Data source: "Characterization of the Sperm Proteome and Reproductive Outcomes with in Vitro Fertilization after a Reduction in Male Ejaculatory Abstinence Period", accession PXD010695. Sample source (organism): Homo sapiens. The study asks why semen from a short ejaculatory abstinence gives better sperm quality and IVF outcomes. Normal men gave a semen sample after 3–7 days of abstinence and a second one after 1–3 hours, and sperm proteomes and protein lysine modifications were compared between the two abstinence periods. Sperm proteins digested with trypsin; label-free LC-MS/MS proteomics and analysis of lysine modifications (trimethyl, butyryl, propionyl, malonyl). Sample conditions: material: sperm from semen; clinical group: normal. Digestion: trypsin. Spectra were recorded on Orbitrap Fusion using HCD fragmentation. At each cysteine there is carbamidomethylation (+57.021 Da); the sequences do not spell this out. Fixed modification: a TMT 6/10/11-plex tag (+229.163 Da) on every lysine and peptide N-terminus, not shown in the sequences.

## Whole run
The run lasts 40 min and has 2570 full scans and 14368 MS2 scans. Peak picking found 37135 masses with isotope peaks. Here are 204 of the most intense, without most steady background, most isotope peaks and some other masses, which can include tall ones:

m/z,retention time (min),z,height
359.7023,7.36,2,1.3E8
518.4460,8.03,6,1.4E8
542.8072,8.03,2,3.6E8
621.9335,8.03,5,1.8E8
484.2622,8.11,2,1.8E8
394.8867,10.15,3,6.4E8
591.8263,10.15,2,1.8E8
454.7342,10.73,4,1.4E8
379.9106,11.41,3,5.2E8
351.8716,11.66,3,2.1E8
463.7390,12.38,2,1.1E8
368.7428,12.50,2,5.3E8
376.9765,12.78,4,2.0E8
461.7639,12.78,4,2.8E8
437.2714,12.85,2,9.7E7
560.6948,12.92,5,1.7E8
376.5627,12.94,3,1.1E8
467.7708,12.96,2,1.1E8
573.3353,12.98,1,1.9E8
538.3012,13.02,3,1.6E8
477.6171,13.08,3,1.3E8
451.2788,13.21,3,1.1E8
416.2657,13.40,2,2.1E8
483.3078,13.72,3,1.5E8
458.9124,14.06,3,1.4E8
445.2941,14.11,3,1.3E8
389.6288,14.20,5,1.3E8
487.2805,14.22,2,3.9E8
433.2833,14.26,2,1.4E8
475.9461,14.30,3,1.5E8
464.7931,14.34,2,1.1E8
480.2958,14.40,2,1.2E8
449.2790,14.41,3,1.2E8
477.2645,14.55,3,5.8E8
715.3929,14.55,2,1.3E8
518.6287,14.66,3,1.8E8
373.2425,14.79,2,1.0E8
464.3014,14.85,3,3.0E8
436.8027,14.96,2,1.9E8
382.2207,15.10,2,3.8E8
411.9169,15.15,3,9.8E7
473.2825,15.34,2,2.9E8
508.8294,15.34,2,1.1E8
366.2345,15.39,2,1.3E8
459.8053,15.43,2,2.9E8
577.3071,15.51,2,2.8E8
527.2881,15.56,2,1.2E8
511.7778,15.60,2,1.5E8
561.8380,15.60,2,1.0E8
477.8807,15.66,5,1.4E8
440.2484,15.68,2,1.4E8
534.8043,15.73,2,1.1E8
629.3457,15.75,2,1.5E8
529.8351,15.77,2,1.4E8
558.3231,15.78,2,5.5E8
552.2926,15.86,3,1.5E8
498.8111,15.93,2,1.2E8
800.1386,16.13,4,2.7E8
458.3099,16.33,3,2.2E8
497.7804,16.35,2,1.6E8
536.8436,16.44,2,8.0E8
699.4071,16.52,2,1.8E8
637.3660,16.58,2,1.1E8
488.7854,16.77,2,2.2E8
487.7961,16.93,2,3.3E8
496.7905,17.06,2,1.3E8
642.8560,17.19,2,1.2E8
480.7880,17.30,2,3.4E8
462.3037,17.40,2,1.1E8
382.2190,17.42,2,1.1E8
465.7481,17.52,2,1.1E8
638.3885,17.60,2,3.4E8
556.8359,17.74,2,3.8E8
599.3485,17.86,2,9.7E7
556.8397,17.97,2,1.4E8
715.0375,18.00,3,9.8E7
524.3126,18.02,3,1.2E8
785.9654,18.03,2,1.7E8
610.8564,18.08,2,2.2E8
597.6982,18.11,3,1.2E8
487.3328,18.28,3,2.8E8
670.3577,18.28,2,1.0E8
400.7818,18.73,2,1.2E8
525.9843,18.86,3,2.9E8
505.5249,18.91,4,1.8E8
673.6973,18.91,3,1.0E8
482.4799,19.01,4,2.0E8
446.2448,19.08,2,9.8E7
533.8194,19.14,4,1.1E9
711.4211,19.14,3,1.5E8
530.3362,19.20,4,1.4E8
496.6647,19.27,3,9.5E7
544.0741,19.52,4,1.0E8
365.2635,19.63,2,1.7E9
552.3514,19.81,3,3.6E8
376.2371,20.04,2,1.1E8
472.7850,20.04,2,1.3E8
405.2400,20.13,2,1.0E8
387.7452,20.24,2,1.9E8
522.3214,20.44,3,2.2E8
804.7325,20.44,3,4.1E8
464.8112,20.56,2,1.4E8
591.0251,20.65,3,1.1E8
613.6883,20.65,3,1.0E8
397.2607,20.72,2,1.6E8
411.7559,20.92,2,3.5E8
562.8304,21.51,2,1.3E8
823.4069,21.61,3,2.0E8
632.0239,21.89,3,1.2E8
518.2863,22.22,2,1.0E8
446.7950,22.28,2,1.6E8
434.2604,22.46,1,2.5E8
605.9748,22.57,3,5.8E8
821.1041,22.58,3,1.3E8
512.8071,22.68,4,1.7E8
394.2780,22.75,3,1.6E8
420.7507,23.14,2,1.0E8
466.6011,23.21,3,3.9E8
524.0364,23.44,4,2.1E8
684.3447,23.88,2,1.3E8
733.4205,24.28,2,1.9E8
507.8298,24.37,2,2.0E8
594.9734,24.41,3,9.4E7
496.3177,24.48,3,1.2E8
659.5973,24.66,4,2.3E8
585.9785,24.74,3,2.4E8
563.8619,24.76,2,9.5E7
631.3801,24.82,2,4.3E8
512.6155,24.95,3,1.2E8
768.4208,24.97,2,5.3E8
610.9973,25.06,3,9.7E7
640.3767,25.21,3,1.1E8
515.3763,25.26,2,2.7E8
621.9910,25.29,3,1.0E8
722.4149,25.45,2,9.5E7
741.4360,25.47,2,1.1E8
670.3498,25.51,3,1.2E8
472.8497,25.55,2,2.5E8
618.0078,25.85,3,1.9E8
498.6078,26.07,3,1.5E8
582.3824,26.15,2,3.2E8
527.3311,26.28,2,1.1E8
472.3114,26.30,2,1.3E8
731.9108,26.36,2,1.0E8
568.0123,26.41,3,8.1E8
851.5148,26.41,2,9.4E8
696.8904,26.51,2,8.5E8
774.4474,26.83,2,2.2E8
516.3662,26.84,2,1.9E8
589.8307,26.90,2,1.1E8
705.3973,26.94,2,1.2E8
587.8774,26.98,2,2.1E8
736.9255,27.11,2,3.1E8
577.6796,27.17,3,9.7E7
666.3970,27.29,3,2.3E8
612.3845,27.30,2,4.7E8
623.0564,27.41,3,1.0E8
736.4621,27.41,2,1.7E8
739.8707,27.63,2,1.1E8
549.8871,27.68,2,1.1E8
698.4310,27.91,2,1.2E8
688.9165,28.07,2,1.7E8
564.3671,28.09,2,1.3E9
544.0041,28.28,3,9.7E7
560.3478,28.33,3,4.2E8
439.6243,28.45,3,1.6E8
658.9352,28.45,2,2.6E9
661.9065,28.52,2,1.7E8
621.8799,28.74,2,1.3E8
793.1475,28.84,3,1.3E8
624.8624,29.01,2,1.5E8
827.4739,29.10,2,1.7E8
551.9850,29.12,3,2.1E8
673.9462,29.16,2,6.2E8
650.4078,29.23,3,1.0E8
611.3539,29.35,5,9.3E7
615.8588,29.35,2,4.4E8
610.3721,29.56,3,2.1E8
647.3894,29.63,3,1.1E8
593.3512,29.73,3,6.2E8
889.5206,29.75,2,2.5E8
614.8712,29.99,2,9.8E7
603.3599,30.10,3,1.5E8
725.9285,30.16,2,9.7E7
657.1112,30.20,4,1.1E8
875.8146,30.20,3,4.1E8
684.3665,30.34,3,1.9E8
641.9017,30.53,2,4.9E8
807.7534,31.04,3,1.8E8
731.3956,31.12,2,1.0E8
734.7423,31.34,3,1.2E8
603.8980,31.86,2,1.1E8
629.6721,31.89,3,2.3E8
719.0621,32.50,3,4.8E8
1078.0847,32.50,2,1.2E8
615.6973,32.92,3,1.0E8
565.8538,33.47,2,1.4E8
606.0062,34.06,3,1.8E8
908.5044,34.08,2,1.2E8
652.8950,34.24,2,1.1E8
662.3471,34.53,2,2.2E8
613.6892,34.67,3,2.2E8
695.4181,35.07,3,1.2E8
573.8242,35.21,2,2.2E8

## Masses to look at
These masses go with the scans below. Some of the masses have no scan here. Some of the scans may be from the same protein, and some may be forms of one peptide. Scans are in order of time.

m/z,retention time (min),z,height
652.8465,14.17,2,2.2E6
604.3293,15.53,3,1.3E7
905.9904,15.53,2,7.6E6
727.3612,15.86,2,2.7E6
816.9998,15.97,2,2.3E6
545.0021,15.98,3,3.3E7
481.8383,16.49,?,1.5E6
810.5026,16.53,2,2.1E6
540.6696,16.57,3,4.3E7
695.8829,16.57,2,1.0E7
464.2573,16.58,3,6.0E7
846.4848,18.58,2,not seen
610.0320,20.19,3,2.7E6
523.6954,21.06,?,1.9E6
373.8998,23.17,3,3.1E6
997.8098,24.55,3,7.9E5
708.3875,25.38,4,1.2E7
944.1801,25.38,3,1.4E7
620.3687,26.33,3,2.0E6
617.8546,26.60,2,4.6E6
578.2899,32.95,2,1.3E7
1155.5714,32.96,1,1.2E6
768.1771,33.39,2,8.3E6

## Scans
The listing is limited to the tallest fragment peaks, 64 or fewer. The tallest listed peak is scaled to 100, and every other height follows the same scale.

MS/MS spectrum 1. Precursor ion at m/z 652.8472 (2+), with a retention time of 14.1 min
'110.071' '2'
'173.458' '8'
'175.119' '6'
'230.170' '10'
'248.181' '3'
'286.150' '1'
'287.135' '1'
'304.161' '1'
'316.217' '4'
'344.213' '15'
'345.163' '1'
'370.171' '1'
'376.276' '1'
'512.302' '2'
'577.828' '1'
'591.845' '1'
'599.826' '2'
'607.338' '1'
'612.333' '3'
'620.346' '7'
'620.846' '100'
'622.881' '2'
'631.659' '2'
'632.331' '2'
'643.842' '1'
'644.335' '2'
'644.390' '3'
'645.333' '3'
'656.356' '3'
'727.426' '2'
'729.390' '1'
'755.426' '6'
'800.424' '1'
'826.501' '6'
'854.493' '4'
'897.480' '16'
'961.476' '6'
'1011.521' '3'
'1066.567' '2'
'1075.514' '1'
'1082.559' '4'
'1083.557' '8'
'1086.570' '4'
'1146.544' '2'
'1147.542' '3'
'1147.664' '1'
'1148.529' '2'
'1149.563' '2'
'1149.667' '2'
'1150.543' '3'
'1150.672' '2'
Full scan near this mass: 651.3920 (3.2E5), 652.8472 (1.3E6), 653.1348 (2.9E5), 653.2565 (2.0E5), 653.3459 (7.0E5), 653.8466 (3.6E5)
Suggested sequence: NPAGSVVM[Oxidation]ER [secure]
From: Pyridoxal kinase (PDXK, O00764)
Peaks accounted for:
y1 175.119
cleaved tag 230.170
y2-18 286.150
y2-17 287.135
y2 304.161
a1 316.217
b1 344.213
b3 512.302
prec-64^2 620.846
prec-18^2 643.842
prec-17^2 644.335
b5 656.356
a6 727.426
y7-64 729.390
b6 755.426
y8-64 800.424
a7 826.501
b7 854.493
y9-64 897.480
y9 961.476
b9-64 1066.567

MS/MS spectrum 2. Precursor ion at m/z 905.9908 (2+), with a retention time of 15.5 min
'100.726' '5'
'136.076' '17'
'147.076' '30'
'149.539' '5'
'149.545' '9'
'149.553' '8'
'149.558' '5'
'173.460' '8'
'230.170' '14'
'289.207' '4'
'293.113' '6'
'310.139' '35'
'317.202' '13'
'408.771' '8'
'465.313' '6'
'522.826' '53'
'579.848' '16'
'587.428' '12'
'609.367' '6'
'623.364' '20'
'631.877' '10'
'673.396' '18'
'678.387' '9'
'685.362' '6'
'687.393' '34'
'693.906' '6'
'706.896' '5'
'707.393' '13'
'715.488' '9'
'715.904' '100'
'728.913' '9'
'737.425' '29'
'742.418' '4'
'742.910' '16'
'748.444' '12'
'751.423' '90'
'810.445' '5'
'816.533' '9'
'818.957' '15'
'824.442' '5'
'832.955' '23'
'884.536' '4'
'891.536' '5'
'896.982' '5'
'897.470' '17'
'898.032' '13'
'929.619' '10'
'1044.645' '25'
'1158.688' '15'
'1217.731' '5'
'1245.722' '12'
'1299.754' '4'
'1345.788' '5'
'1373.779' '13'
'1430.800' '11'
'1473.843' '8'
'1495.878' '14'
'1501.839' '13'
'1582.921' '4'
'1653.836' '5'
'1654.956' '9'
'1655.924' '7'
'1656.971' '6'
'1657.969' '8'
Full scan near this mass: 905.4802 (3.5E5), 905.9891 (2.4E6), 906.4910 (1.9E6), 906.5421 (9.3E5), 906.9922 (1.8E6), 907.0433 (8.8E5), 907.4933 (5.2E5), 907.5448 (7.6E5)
Suggested sequence: KQTIDNSQGAYQ [secure]
From: 14-3-3 protein theta (YWHAQ, P27348)
Peaks accounted for:
immonium Y 136.076
y1 147.076
cleaved tag 230.170
y2-17 293.113
y2 310.139
b6^2 579.848
b1 587.428
b7^2 623.364
b8-18^2 678.387
b8^2 687.393
b9-18^2 706.896
b9-17^2 707.393
b2 715.488
b9^2 715.904
b10-18^2 742.418
b10-17^2 742.910
b10^2 751.423
b3 816.533
b11-17^2 824.442
b11^2 832.955
prec-18^2 896.982
prec-17^2 897.470
b4 929.619
b5 1044.645
b6 1158.688
a7 1217.731
b7 1245.722
a8 1345.788
b8 1373.779
b9 1430.800
a10 1473.843
b10 1501.839

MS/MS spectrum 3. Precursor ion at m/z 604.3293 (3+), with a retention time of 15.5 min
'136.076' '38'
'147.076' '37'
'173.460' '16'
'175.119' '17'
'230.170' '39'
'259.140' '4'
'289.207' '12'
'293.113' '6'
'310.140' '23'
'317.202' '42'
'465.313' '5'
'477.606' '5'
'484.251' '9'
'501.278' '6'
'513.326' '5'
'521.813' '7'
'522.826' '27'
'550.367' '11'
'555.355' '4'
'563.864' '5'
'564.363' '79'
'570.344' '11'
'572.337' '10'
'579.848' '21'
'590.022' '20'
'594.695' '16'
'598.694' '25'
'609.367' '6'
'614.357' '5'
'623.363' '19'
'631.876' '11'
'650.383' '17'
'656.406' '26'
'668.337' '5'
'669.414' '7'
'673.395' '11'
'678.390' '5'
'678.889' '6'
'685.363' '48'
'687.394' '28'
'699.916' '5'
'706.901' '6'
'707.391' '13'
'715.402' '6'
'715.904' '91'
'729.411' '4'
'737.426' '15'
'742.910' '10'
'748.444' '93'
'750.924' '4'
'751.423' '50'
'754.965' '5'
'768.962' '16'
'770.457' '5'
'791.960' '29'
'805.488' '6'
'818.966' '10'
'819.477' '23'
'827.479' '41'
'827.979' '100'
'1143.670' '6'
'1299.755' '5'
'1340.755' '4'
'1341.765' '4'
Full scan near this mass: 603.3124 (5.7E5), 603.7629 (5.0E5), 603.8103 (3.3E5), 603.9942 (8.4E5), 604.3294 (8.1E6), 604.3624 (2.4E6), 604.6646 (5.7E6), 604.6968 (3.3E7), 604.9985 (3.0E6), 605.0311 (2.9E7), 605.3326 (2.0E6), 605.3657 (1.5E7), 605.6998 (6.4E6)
Same neutral mass as scan 2, at another charge and at about the same time. Shared peaks include that scan's b6^2, b7^2, b8^2, b9^2, b10^2, y1 and y2.
Suggested sequence: KQTIDNSQGAYQ [secure]
From: 14-3-3 protein theta (YWHAQ, P27348)
Peaks accounted for:
immonium Y 136.076
y1 147.076
cleaved tag 230.170
y2-17 293.113
y2 310.140
b4^2 465.313
b5^2 522.826
b6^2 579.848
b7-18^2 614.357
b7^2 623.363
b8-18^2 678.390
b8-18^2+i 678.889
b8^2 687.394
b9-18^2 706.901
b9-17^2 707.391
b9^2 715.904
b10-17^2 742.910
b10^2 751.423

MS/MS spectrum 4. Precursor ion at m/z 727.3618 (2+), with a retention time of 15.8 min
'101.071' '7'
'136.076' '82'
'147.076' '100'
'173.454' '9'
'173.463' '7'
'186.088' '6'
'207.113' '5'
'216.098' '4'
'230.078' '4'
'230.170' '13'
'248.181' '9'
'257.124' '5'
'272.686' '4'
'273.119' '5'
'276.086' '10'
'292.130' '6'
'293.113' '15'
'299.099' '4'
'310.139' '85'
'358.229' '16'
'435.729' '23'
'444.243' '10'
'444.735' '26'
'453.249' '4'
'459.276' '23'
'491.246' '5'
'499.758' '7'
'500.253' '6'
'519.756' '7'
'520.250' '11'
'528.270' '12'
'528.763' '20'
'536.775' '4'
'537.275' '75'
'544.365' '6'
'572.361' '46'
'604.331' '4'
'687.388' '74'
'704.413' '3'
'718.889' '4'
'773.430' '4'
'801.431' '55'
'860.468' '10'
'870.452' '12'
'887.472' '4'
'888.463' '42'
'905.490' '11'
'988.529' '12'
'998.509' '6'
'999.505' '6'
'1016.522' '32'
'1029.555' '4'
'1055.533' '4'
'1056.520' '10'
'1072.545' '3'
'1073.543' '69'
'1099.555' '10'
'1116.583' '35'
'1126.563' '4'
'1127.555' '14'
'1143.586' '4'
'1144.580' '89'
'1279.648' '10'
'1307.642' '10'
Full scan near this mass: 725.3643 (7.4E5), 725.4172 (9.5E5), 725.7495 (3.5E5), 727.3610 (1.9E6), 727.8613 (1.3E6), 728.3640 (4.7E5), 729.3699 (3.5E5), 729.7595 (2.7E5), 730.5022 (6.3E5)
Against scan 2, this peptide measures about 357.26 Da lighter. The peaks in common include that scan's y1 and y2. Shifted by that mass: that scan's b2 to 358.229 (b1 here), b3 to 459.276 (b2 here), b4 to 572.361 (b3 here), b5 to 687.388 (b4 here), b6 to 801.431 (b5 here).
Suggested sequence: QTIDNSQGAYQ [secure]
From: 14-3-3 protein theta (YWHAQ, P27348)
Peaks accounted for:
immonium Q 101.071
immonium Y 136.076
y1 147.076
internal QG 186.088
internal SQ 216.098
internal DN 230.078
cleaved tag 230.170
internal QGA 257.124
internal SQG 273.119
y2-18 292.130
y2-17 293.113
y2 310.139
b1 358.229
b2 459.276
a3 544.365
b3 572.361
b4 687.388
a5 773.430
b5 801.431
a6 860.468
b6-18 870.452
b6 888.463
a7 988.529
b7-18 998.509
b7-18+i 999.505
b7 1016.522
b8-18 1055.533
b8-17 1056.520
b8 1073.543
a9 1116.583
b9-18 1126.563
b9-17 1127.555
b9 1144.580
a10 1279.648
b10 1307.642

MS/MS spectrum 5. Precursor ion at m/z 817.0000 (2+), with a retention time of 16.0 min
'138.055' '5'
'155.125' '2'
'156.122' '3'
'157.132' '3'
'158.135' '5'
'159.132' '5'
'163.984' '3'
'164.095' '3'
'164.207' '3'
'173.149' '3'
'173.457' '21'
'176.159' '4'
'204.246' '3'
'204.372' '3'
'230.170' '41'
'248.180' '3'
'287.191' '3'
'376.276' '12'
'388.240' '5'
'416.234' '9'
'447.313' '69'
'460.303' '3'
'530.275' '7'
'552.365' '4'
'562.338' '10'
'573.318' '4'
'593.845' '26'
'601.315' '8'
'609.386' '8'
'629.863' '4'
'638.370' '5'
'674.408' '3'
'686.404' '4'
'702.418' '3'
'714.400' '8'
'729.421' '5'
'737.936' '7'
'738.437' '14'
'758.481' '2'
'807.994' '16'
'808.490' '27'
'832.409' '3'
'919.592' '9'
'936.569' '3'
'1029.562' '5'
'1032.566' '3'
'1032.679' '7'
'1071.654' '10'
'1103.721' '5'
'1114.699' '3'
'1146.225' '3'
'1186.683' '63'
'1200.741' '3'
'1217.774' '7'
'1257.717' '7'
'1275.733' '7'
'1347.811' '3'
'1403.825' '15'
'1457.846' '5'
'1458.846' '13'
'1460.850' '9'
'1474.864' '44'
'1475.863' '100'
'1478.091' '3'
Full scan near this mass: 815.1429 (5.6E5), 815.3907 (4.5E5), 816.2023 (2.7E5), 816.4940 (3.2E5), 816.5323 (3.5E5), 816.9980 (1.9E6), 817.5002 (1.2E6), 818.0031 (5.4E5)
Suggested sequence: GENALKDAK [secure]
From: Keratin, type II cytoskeletal 1 (KRT1, P04264) (or a close relative), a common contaminant
Peaks accounted for:
cleaved tag 230.170
b1 287.191
y1 376.276
a2 388.240
b2 416.234
y2 447.313
y4^2 460.303
b3 530.275
y6^2 552.365
y3 562.338
a4 573.318
b7^2 593.845
b4 601.315
y7^2 609.386
a5 686.404
b5 714.400
prec-18^2 807.994
prec-17^2 808.490
y4 919.592
y5 1032.679
b6 1071.654
y6 1103.721
b7 1186.683
y7-17 1200.741
y7 1217.774
b8 1257.717

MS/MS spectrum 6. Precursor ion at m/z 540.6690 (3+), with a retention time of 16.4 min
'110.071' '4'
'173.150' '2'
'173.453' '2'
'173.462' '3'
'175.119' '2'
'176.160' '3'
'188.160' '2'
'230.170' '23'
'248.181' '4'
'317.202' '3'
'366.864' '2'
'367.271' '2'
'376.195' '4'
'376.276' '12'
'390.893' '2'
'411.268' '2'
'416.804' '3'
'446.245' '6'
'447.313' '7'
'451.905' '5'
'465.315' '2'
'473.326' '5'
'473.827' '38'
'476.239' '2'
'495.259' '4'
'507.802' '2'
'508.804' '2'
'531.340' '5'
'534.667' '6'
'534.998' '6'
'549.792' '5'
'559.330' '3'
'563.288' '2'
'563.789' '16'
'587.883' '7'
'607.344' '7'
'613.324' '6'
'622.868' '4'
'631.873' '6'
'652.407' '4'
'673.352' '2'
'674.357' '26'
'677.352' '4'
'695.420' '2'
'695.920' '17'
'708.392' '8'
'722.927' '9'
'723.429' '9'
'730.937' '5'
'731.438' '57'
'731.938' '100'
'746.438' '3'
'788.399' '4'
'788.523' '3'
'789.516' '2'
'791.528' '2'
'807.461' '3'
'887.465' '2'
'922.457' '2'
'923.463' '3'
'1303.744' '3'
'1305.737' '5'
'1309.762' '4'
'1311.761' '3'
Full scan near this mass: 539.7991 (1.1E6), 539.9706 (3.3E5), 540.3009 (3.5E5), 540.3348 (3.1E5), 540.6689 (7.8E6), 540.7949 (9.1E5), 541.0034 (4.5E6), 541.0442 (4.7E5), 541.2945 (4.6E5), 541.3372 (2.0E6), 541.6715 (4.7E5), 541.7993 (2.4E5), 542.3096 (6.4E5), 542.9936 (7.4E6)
Suggested sequence: SEIDNVKK [secure]
From: Keratin, type II cytoskeletal 1 (KRT1, P04264) (or a close relative), a common contaminant
Peaks accounted for:
cleaved tag 230.170
b1 317.202
y2^2 367.271
y1 376.276
y3^2 416.804
b2 446.245
y4-17^2 465.315
y4^2 473.827
y5^2 531.340
prec-18^3 534.667
prec-17^3 534.998
b3 559.330
y6^2 587.883
b7^2 622.868
y7^2 652.407
b4 674.357
b5 788.399
b6 887.465

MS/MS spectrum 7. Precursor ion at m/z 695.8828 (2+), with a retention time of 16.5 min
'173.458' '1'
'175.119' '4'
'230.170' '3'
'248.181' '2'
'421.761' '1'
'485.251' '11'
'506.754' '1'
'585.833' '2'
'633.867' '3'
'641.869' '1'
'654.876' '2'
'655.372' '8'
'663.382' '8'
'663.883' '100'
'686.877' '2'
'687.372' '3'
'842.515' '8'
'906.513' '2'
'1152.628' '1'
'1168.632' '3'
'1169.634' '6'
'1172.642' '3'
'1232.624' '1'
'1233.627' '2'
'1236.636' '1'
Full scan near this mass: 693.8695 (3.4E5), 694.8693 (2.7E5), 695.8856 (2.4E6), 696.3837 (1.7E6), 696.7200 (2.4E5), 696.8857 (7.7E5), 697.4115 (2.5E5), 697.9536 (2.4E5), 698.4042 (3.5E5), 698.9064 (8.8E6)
Suggested sequence: M[Oxidation]KGDYFR [probable]
From: 14-3-3 protein theta (YWHAQ, P27348) (or a close relative)
Peaks accounted for:
y1 175.119
cleaved tag 230.170
y3 485.251
prec-64^2 663.883
prec-18^2 686.877
prec-17^2 687.372
b4-64 842.515
b4 906.513

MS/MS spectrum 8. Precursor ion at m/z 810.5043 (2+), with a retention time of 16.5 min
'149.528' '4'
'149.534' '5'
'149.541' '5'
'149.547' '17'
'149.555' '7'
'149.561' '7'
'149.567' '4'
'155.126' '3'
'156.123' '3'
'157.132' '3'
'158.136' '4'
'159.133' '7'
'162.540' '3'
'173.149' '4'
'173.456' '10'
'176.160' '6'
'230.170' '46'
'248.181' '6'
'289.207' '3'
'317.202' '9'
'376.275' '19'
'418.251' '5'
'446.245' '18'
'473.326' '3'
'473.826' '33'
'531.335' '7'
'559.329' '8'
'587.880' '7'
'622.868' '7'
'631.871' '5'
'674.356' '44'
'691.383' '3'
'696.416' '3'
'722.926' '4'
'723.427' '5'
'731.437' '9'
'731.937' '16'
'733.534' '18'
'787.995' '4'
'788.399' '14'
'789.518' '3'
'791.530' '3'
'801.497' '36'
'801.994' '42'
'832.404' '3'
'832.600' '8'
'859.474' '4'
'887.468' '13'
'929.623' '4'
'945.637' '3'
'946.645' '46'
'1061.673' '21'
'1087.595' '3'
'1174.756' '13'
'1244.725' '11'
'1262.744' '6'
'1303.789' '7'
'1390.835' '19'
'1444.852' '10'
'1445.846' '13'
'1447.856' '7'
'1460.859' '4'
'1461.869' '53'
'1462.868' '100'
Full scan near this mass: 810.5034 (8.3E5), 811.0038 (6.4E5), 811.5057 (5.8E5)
Same neutral mass as scan 6, at another charge and at about the same time. Shared peaks include that scan's b4, b5, b6, b7^2, y1, y4^2, y5^2 and y6^2.
Suggested sequence: SEIDNVKK [secure]
From: Keratin, type II cytoskeletal 1 (KRT1, P04264) (or a close relative), a common contaminant
Peaks accounted for:
cleaved tag 230.170
a1 289.207
b1 317.202
y1 376.275
a2 418.251
b2 446.245
y4^2 473.826
y5^2 531.335
b3 559.329
y6^2 587.880
b7^2 622.868
b4 674.356
y2 733.534
b5 788.399
prec-18^2 801.497
prec-17^2 801.994
y3 832.600
a6 859.474
b6 887.468
y4-17 929.623
y4 946.645
y5 1061.673
y6 1174.756
b7 1244.725
y7 1303.789

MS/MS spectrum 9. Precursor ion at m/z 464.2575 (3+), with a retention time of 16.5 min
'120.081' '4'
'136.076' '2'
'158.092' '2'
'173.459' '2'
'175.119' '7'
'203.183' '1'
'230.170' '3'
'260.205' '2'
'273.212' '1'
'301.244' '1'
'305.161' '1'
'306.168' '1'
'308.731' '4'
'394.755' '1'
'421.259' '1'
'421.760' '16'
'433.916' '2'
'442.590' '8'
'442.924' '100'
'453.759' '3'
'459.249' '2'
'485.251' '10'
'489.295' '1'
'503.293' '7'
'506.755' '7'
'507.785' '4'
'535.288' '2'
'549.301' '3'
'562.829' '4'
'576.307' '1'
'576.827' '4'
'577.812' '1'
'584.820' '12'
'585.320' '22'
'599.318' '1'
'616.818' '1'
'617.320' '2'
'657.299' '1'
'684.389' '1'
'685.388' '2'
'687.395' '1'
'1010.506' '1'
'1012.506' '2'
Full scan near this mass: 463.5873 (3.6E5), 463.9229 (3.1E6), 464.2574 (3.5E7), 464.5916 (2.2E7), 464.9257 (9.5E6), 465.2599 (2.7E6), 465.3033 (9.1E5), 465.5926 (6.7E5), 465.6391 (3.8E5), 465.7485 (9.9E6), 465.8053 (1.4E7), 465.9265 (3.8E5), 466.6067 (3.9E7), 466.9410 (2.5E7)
Suggested sequence: M[Oxidation]KGDYFR [probable]
From: 14-3-3 protein theta (YWHAQ, P27348) (or a close relative)
Peaks accounted for:
immonium F 120.081
immonium Y 136.076
y1-17 158.092
y1 175.119
cleaved tag 230.170
y2-17 305.161
prec-64^3 442.924
b4^2 453.759
y3 485.251
y6^2 507.785
b5^2 535.288
y5 657.299

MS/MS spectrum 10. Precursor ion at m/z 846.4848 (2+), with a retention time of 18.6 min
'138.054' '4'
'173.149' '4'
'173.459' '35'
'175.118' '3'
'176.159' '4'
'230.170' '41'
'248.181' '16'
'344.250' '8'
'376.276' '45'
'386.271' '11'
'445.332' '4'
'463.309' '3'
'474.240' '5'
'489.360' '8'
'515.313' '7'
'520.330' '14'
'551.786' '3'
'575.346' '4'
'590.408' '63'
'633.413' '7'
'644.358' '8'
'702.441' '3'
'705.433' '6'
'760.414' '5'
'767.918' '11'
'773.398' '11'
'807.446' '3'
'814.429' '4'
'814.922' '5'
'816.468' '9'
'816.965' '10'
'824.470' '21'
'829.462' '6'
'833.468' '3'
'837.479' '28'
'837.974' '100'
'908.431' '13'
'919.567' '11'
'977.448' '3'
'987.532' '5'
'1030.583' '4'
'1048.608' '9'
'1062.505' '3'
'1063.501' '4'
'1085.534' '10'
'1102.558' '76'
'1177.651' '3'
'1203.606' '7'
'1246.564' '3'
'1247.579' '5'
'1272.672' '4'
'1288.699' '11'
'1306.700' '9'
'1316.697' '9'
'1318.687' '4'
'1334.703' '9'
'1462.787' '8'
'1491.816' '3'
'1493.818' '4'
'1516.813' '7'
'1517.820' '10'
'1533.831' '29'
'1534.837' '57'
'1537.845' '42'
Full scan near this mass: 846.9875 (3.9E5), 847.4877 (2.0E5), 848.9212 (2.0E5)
Suggested sequence: REEETLDTIK [secure]
From: ATP-dependent RNA helicase DDX19A (DDX19A, Q9NUU7) (or a close relative)
Peaks accounted for:
cleaved tag 230.170
y1 376.276
b1 386.271
y2 489.360
b2 515.313
b7^2 551.786
y3 590.408
b3 644.358
y4 705.433
b4 773.398
prec-18^2 837.479
prec-17^2 837.974
y6 919.567
b6 987.532
y7 1048.608
b7-17 1085.534
b7 1102.558
y8 1177.651
b8 1203.606
a9 1288.699
y9 1306.700
b9 1316.697

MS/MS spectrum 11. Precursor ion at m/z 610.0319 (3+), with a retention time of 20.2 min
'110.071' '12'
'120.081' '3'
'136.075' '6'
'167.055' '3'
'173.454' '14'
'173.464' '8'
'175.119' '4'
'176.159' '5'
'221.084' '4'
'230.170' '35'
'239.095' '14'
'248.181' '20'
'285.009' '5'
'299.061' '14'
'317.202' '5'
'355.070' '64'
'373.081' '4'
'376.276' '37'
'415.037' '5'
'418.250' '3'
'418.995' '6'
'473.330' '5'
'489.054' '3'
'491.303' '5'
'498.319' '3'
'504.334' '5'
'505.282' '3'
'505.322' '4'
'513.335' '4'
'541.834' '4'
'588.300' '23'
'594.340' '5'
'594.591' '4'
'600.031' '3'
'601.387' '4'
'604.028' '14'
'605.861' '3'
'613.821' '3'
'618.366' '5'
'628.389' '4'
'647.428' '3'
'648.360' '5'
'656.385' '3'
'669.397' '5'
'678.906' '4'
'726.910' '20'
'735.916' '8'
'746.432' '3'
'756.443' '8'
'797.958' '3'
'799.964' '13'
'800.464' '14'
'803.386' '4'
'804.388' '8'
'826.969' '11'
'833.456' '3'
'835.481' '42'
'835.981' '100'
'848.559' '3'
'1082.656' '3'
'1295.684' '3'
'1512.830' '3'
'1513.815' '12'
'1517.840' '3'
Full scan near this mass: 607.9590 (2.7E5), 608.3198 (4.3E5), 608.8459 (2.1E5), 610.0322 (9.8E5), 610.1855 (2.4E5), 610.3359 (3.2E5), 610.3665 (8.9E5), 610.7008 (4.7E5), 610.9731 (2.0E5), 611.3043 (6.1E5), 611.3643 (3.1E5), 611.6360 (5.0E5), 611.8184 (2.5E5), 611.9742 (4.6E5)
Suggested sequence: STSIQSFKDK [secure]
From: Plastin-3 (PLS3, P13797)
Peaks accounted for:
immonium F 120.081
cleaved tag 230.170
b1 317.202
y1 376.276
b2 418.250
y2 491.303
y4^2 498.319
b3 505.282
y5^2 541.834
prec-18^3 604.028
y6^2 605.861
b4 618.366
b8^2 669.397
b9^2 726.910
b5 746.432
y9^2 756.443
b6 833.456
y3 848.559
y5 1082.656

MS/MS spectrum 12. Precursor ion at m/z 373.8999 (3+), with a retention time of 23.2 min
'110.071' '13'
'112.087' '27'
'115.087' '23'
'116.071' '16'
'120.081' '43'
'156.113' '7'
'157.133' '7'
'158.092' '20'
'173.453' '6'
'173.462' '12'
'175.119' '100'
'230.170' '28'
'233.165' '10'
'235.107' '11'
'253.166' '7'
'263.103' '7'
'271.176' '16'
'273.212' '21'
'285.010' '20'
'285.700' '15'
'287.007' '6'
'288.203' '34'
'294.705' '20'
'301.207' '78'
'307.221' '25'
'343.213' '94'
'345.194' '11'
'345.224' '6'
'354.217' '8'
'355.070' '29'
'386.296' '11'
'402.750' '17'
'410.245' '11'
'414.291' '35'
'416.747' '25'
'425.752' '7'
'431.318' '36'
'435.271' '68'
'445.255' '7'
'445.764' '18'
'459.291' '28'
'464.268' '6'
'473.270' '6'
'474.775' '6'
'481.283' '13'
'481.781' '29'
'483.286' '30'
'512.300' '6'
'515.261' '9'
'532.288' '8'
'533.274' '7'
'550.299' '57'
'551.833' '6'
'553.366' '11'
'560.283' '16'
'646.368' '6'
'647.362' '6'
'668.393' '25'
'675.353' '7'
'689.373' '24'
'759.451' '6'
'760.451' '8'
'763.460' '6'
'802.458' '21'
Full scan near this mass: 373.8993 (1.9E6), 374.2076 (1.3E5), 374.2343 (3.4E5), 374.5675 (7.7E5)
Suggested sequence: ALRDFLR [secure]
From: Carbonyl reductase [NADPH] 1 (CBR1, P16152) (or a close relative)
Peaks accounted for:
immonium R-17 112.087
immonium F 120.081
y1-17 158.092
y1 175.119
cleaved tag 230.170
internal DF-28 235.107
internal DF 263.103
y2-17 271.176
a1 273.212
b3^2 285.700
y2 288.203
b1 301.207
b4^2 343.213
y5-17^2 345.194
a2 386.296
y6^2 410.245
b2 414.291
b5^2 416.747
y3 435.271
y4-18 532.288
y4-17 533.274
y4 550.299
b3-17 553.366
b4-17 668.393
y5-17 689.373
y6-17 802.458

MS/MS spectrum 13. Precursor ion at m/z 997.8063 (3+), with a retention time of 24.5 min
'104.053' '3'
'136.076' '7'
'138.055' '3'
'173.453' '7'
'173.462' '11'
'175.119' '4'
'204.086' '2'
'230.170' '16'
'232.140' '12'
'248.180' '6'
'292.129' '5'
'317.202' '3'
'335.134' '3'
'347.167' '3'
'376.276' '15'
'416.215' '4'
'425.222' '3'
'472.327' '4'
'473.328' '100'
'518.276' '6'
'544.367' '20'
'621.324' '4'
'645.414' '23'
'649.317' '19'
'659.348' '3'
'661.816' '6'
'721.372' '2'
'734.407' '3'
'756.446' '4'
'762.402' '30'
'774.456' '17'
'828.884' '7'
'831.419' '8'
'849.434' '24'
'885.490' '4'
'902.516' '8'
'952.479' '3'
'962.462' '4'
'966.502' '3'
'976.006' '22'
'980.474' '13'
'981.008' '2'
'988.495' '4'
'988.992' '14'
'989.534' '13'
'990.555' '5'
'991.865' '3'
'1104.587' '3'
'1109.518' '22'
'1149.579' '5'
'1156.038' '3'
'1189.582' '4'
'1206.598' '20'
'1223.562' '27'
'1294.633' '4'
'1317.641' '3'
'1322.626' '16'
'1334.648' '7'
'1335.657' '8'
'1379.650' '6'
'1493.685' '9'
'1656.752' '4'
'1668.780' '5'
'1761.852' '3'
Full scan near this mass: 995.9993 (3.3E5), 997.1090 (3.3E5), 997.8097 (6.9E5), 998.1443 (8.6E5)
Suggested sequence: SSNMLSMENVGNYQGCSQETAPK at M+1 [secure]
From: Spermatogenesis-associated protein 31D3 (SPATA31D3, P0C874) (or a close relative)
Peaks accounted for:
immonium M 104.053
immonium Y 136.076
cleaved tag 230.170
internal YQ 292.129
b1 317.202
internal GNY 335.134
y1 376.276
y2 473.328
b3 518.276
y3 544.367
a4 621.324
y4 645.414
b4 649.317
a5 734.407
y5-18 756.446
b5 762.402
y5 774.456
b6-18 831.419
b6 849.434
y6-17 885.490
y6 902.516
a7 952.479
b7-18 962.462
b7 980.474
b8 1109.518
y8 1149.579
y9-17 1189.582
y9 1206.598
b9 1223.562
a10 1294.633
y10-17 1317.641
b10 1322.626
y10 1334.648
y10+i 1335.657
b11 1379.650
b12 1493.685
b13 1656.752
y13 1668.780

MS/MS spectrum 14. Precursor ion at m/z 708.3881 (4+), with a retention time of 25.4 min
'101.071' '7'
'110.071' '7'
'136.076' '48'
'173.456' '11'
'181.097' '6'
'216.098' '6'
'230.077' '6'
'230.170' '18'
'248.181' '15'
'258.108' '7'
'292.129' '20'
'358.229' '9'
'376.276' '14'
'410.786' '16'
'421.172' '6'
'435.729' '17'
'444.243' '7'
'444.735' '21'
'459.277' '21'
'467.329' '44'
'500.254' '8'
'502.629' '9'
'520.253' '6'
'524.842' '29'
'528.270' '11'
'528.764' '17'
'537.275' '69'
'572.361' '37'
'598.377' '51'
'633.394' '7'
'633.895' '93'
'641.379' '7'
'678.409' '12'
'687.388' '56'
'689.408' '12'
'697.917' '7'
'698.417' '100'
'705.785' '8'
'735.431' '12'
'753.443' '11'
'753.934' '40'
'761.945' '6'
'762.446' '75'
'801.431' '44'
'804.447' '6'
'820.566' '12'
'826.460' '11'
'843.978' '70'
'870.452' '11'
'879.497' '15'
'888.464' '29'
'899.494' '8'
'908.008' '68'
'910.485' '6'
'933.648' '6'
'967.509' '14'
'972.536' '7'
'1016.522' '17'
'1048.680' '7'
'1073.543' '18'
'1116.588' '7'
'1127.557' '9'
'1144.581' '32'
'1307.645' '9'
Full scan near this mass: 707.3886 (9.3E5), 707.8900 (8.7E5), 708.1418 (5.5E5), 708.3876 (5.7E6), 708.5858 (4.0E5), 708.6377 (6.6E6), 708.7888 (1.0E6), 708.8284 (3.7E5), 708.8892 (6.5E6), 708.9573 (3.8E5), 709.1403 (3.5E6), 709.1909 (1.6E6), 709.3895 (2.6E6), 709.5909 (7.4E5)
Against scan 4, the neutral mass is about 1376.81 Da heavier. The peaks in common include that scan's b3, b4, b5, b6, b7, b8, b9 and b10.
Suggested sequence: QTIDNSQGAYQEAFDISKK [secure]
From: 14-3-3 protein theta (YWHAQ, P27348)
Peaks accounted for:
immonium Q 101.071
immonium Y 136.076
internal SQ 216.098
internal DN 230.077
cleaved tag 230.170
internal QE 258.108
internal YQ 292.129
b1 358.229
y1 376.276
y3^2 410.786
internal YQE 421.172
b2 459.277
y4^2 467.329
y5^2 524.842
b3 572.361
y6^2 598.377
y7^2 633.895
b4 687.388
y8-18^2 689.408
y8^2 698.417
y9-18^2 753.443
y9-17^2 753.934
y9^2 762.446
b5 801.431
y3 820.566
y10^2 843.978
b6-18 870.452
y11^2 879.497
b6 888.464
y12-17^2 899.494
y12^2 908.008
y4 933.648
b7 1016.522
y5 1048.680
b8 1073.543
a9 1116.588
b9-17 1127.557
b9 1144.581
b10 1307.645

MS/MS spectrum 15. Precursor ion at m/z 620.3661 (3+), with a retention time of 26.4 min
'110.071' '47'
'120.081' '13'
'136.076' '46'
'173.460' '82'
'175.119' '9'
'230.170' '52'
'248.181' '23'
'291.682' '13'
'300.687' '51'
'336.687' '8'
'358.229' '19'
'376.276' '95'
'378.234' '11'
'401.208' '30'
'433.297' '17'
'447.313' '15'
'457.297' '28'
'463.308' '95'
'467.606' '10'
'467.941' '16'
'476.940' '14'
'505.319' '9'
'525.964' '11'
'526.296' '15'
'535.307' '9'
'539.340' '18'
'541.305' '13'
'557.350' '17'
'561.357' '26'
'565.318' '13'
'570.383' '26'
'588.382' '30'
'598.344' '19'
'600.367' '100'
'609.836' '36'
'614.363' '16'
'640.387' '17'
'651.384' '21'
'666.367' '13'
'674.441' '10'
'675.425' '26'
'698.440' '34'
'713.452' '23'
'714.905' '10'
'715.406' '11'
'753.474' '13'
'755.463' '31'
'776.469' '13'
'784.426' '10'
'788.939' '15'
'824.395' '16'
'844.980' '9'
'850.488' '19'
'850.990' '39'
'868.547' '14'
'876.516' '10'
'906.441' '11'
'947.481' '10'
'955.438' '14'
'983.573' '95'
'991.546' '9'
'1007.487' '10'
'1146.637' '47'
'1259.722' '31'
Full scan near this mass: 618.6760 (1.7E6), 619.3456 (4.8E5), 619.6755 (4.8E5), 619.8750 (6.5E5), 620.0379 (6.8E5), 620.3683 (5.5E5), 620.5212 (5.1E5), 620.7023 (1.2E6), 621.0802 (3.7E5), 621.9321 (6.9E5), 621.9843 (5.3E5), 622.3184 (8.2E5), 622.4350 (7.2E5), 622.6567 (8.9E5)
Suggested sequence: QVLQGLDYLHSK [secure]
From: SRSF protein kinase 2 (SRPK2, P78362)
Peaks accounted for:
immonium H 110.071
immonium Y 136.076
cleaved tag 230.170
y3-18^2 291.682
y3^2 300.687
b1 358.229
y1 376.276
b2 457.297
y2 463.308
b3 570.383
y3 600.367
prec-18^3 614.363
b4 698.440
y4 713.452
b5 755.463
b6 868.547
y5 876.516
b7 983.573
y6 991.546
b8 1146.637
b9 1259.722
Probably mixed in: TSFPEDTVITYK [z=3] - y2 539.340, b3 565.318, y3 640.387, y4 753.474, b6 906.441, b7 1007.487

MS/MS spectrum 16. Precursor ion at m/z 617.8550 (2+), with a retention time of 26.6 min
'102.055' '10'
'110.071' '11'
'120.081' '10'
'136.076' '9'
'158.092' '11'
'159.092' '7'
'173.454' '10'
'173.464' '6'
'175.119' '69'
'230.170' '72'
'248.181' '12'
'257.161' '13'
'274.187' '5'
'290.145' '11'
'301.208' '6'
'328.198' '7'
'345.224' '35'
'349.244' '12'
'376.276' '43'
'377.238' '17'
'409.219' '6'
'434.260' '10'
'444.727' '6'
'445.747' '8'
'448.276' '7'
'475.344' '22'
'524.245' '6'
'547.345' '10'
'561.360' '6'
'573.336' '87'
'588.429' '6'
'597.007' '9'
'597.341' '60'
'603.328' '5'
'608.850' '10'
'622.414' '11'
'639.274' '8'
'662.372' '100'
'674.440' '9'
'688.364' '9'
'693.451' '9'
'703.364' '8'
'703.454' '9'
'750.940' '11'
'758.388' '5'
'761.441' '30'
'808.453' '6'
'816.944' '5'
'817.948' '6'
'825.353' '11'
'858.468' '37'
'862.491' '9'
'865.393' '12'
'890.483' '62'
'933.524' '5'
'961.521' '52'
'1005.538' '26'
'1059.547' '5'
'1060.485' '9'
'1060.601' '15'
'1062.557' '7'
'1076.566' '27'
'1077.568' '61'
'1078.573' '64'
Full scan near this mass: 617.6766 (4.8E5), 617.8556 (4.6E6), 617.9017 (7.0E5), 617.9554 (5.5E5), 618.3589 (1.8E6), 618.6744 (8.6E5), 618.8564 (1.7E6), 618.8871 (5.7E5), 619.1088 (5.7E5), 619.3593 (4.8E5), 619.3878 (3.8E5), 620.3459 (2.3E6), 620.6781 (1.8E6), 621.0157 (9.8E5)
Suggested sequence: FGLDVEAVR [secure]
From: Spermatogenesis-associated protein 20 (SPATA20, Q8TB22)
Peaks accounted for:
immonium E 102.055
immonium F 120.081
y1-17 158.092
y1 175.119
cleaved tag 230.170
y2-17 257.161
y2 274.187
y3-17 328.198
y3 345.224
a1 349.244
b1 377.238
b2 434.260
b3 547.345
y5 573.336
prec-18^2 608.850
b4 662.372
y6 688.364
b5 761.441
y8 858.468
a6 862.491
b6 890.483
a7 933.524
b7 961.521

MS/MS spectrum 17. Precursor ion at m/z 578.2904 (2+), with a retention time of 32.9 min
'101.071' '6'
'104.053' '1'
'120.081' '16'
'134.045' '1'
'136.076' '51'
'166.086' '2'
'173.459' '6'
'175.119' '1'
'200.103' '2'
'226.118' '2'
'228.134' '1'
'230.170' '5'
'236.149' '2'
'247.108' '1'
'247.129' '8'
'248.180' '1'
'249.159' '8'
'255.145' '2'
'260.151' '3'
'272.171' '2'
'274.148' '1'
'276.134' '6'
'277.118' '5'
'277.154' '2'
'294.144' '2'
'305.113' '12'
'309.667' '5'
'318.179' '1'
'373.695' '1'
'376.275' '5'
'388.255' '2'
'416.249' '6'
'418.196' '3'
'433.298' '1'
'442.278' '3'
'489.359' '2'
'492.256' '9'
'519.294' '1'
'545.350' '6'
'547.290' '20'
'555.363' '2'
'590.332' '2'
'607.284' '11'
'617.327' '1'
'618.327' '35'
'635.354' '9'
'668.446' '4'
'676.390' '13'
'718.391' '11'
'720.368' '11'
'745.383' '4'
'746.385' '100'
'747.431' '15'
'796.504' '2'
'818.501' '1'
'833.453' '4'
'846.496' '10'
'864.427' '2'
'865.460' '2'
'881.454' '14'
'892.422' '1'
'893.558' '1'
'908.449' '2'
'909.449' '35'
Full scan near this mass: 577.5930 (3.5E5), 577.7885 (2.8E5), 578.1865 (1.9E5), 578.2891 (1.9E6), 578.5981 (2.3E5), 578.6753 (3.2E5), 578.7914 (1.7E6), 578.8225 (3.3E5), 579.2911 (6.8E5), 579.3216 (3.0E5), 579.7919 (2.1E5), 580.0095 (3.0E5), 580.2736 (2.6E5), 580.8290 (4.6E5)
Suggested sequence: WMAQYID [secure]
From: Small COPII coat GTPase SAR1B (SAR1B, Q9Y6B6)
Peaks accounted for:
immonium Q 101.071
immonium M 104.053
y1 134.045
immonium Y 136.076
internal AQ 200.103
cleaved tag 230.170
y2 247.129
internal YI-28 249.159
internal YI 277.154
a1 388.255
b1 416.249
a2 519.294
b2 547.290
a3 590.332
b3 618.327
a4 718.391
b4 746.385
a5 881.454
b5-17 892.422
b5 909.449

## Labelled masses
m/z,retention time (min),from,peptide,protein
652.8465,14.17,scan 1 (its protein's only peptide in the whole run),NPAGSVVM[Oxidation]ER,PDXK (rests on one peptide)
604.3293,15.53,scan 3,KQTIDNSQGAYQ,YWHAQ
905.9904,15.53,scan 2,KQTIDNSQGAYQ,YWHAQ
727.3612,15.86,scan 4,QTIDNSQGAYQ,YWHAQ
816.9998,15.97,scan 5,GENALKDAK,"KRT1 (or a close relative), a contaminant"
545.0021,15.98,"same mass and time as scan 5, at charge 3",GENALKDAK,"KRT1 (or a close relative), a contaminant"
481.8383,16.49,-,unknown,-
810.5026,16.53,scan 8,SEIDNVKK,"KRT1 (or a close relative), a contaminant"
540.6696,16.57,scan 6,SEIDNVKK,"KRT1 (or a close relative), a contaminant"
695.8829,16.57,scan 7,M[Oxidation]KGDYFR,YWHAQ (or a close relative)
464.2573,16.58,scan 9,M[Oxidation]KGDYFR,YWHAQ (or a close relative)
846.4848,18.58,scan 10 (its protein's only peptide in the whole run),REEETLDTIK,DDX19A (or a close relative) (rests on one peptide)
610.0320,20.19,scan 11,STSIQSFKDK,PLS3
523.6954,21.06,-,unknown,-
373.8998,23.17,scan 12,ALRDFLR,CBR1 (or a close relative)
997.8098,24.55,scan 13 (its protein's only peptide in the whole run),SSNMLSMENVGNYQGCSQETAPK at M+1,SPATA31D3 (or a close relative) (rests on one peptide)
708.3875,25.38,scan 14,QTIDNSQGAYQEAFDISKK,YWHAQ
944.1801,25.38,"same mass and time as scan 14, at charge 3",QTIDNSQGAYQEAFDISKK,YWHAQ
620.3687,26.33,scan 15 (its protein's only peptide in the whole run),QVLQGLDYLHSK,SRPK2 (rests on one peptide)
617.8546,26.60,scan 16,FGLDVEAVR,SPATA20
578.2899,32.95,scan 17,WMAQYID,SAR1B
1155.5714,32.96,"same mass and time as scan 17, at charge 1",WMAQYID,SAR1B
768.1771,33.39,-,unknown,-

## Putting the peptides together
- Scans 2, 3, 4, 7, 9 and 14: 4 peptides of 14-3-3 protein theta (YWHAQ, P27348). These scans cover residues 121-127 and 139-158 of its 245 residues. 1 of the peptides could also come from a close relative.
- Scans 5, 6 and 8: 2 peptides of Keratin, type II cytoskeletal 1 (KRT1, P04264), a common contaminant. These scans cover residues 410-417 and 433-441 of its 644 residues.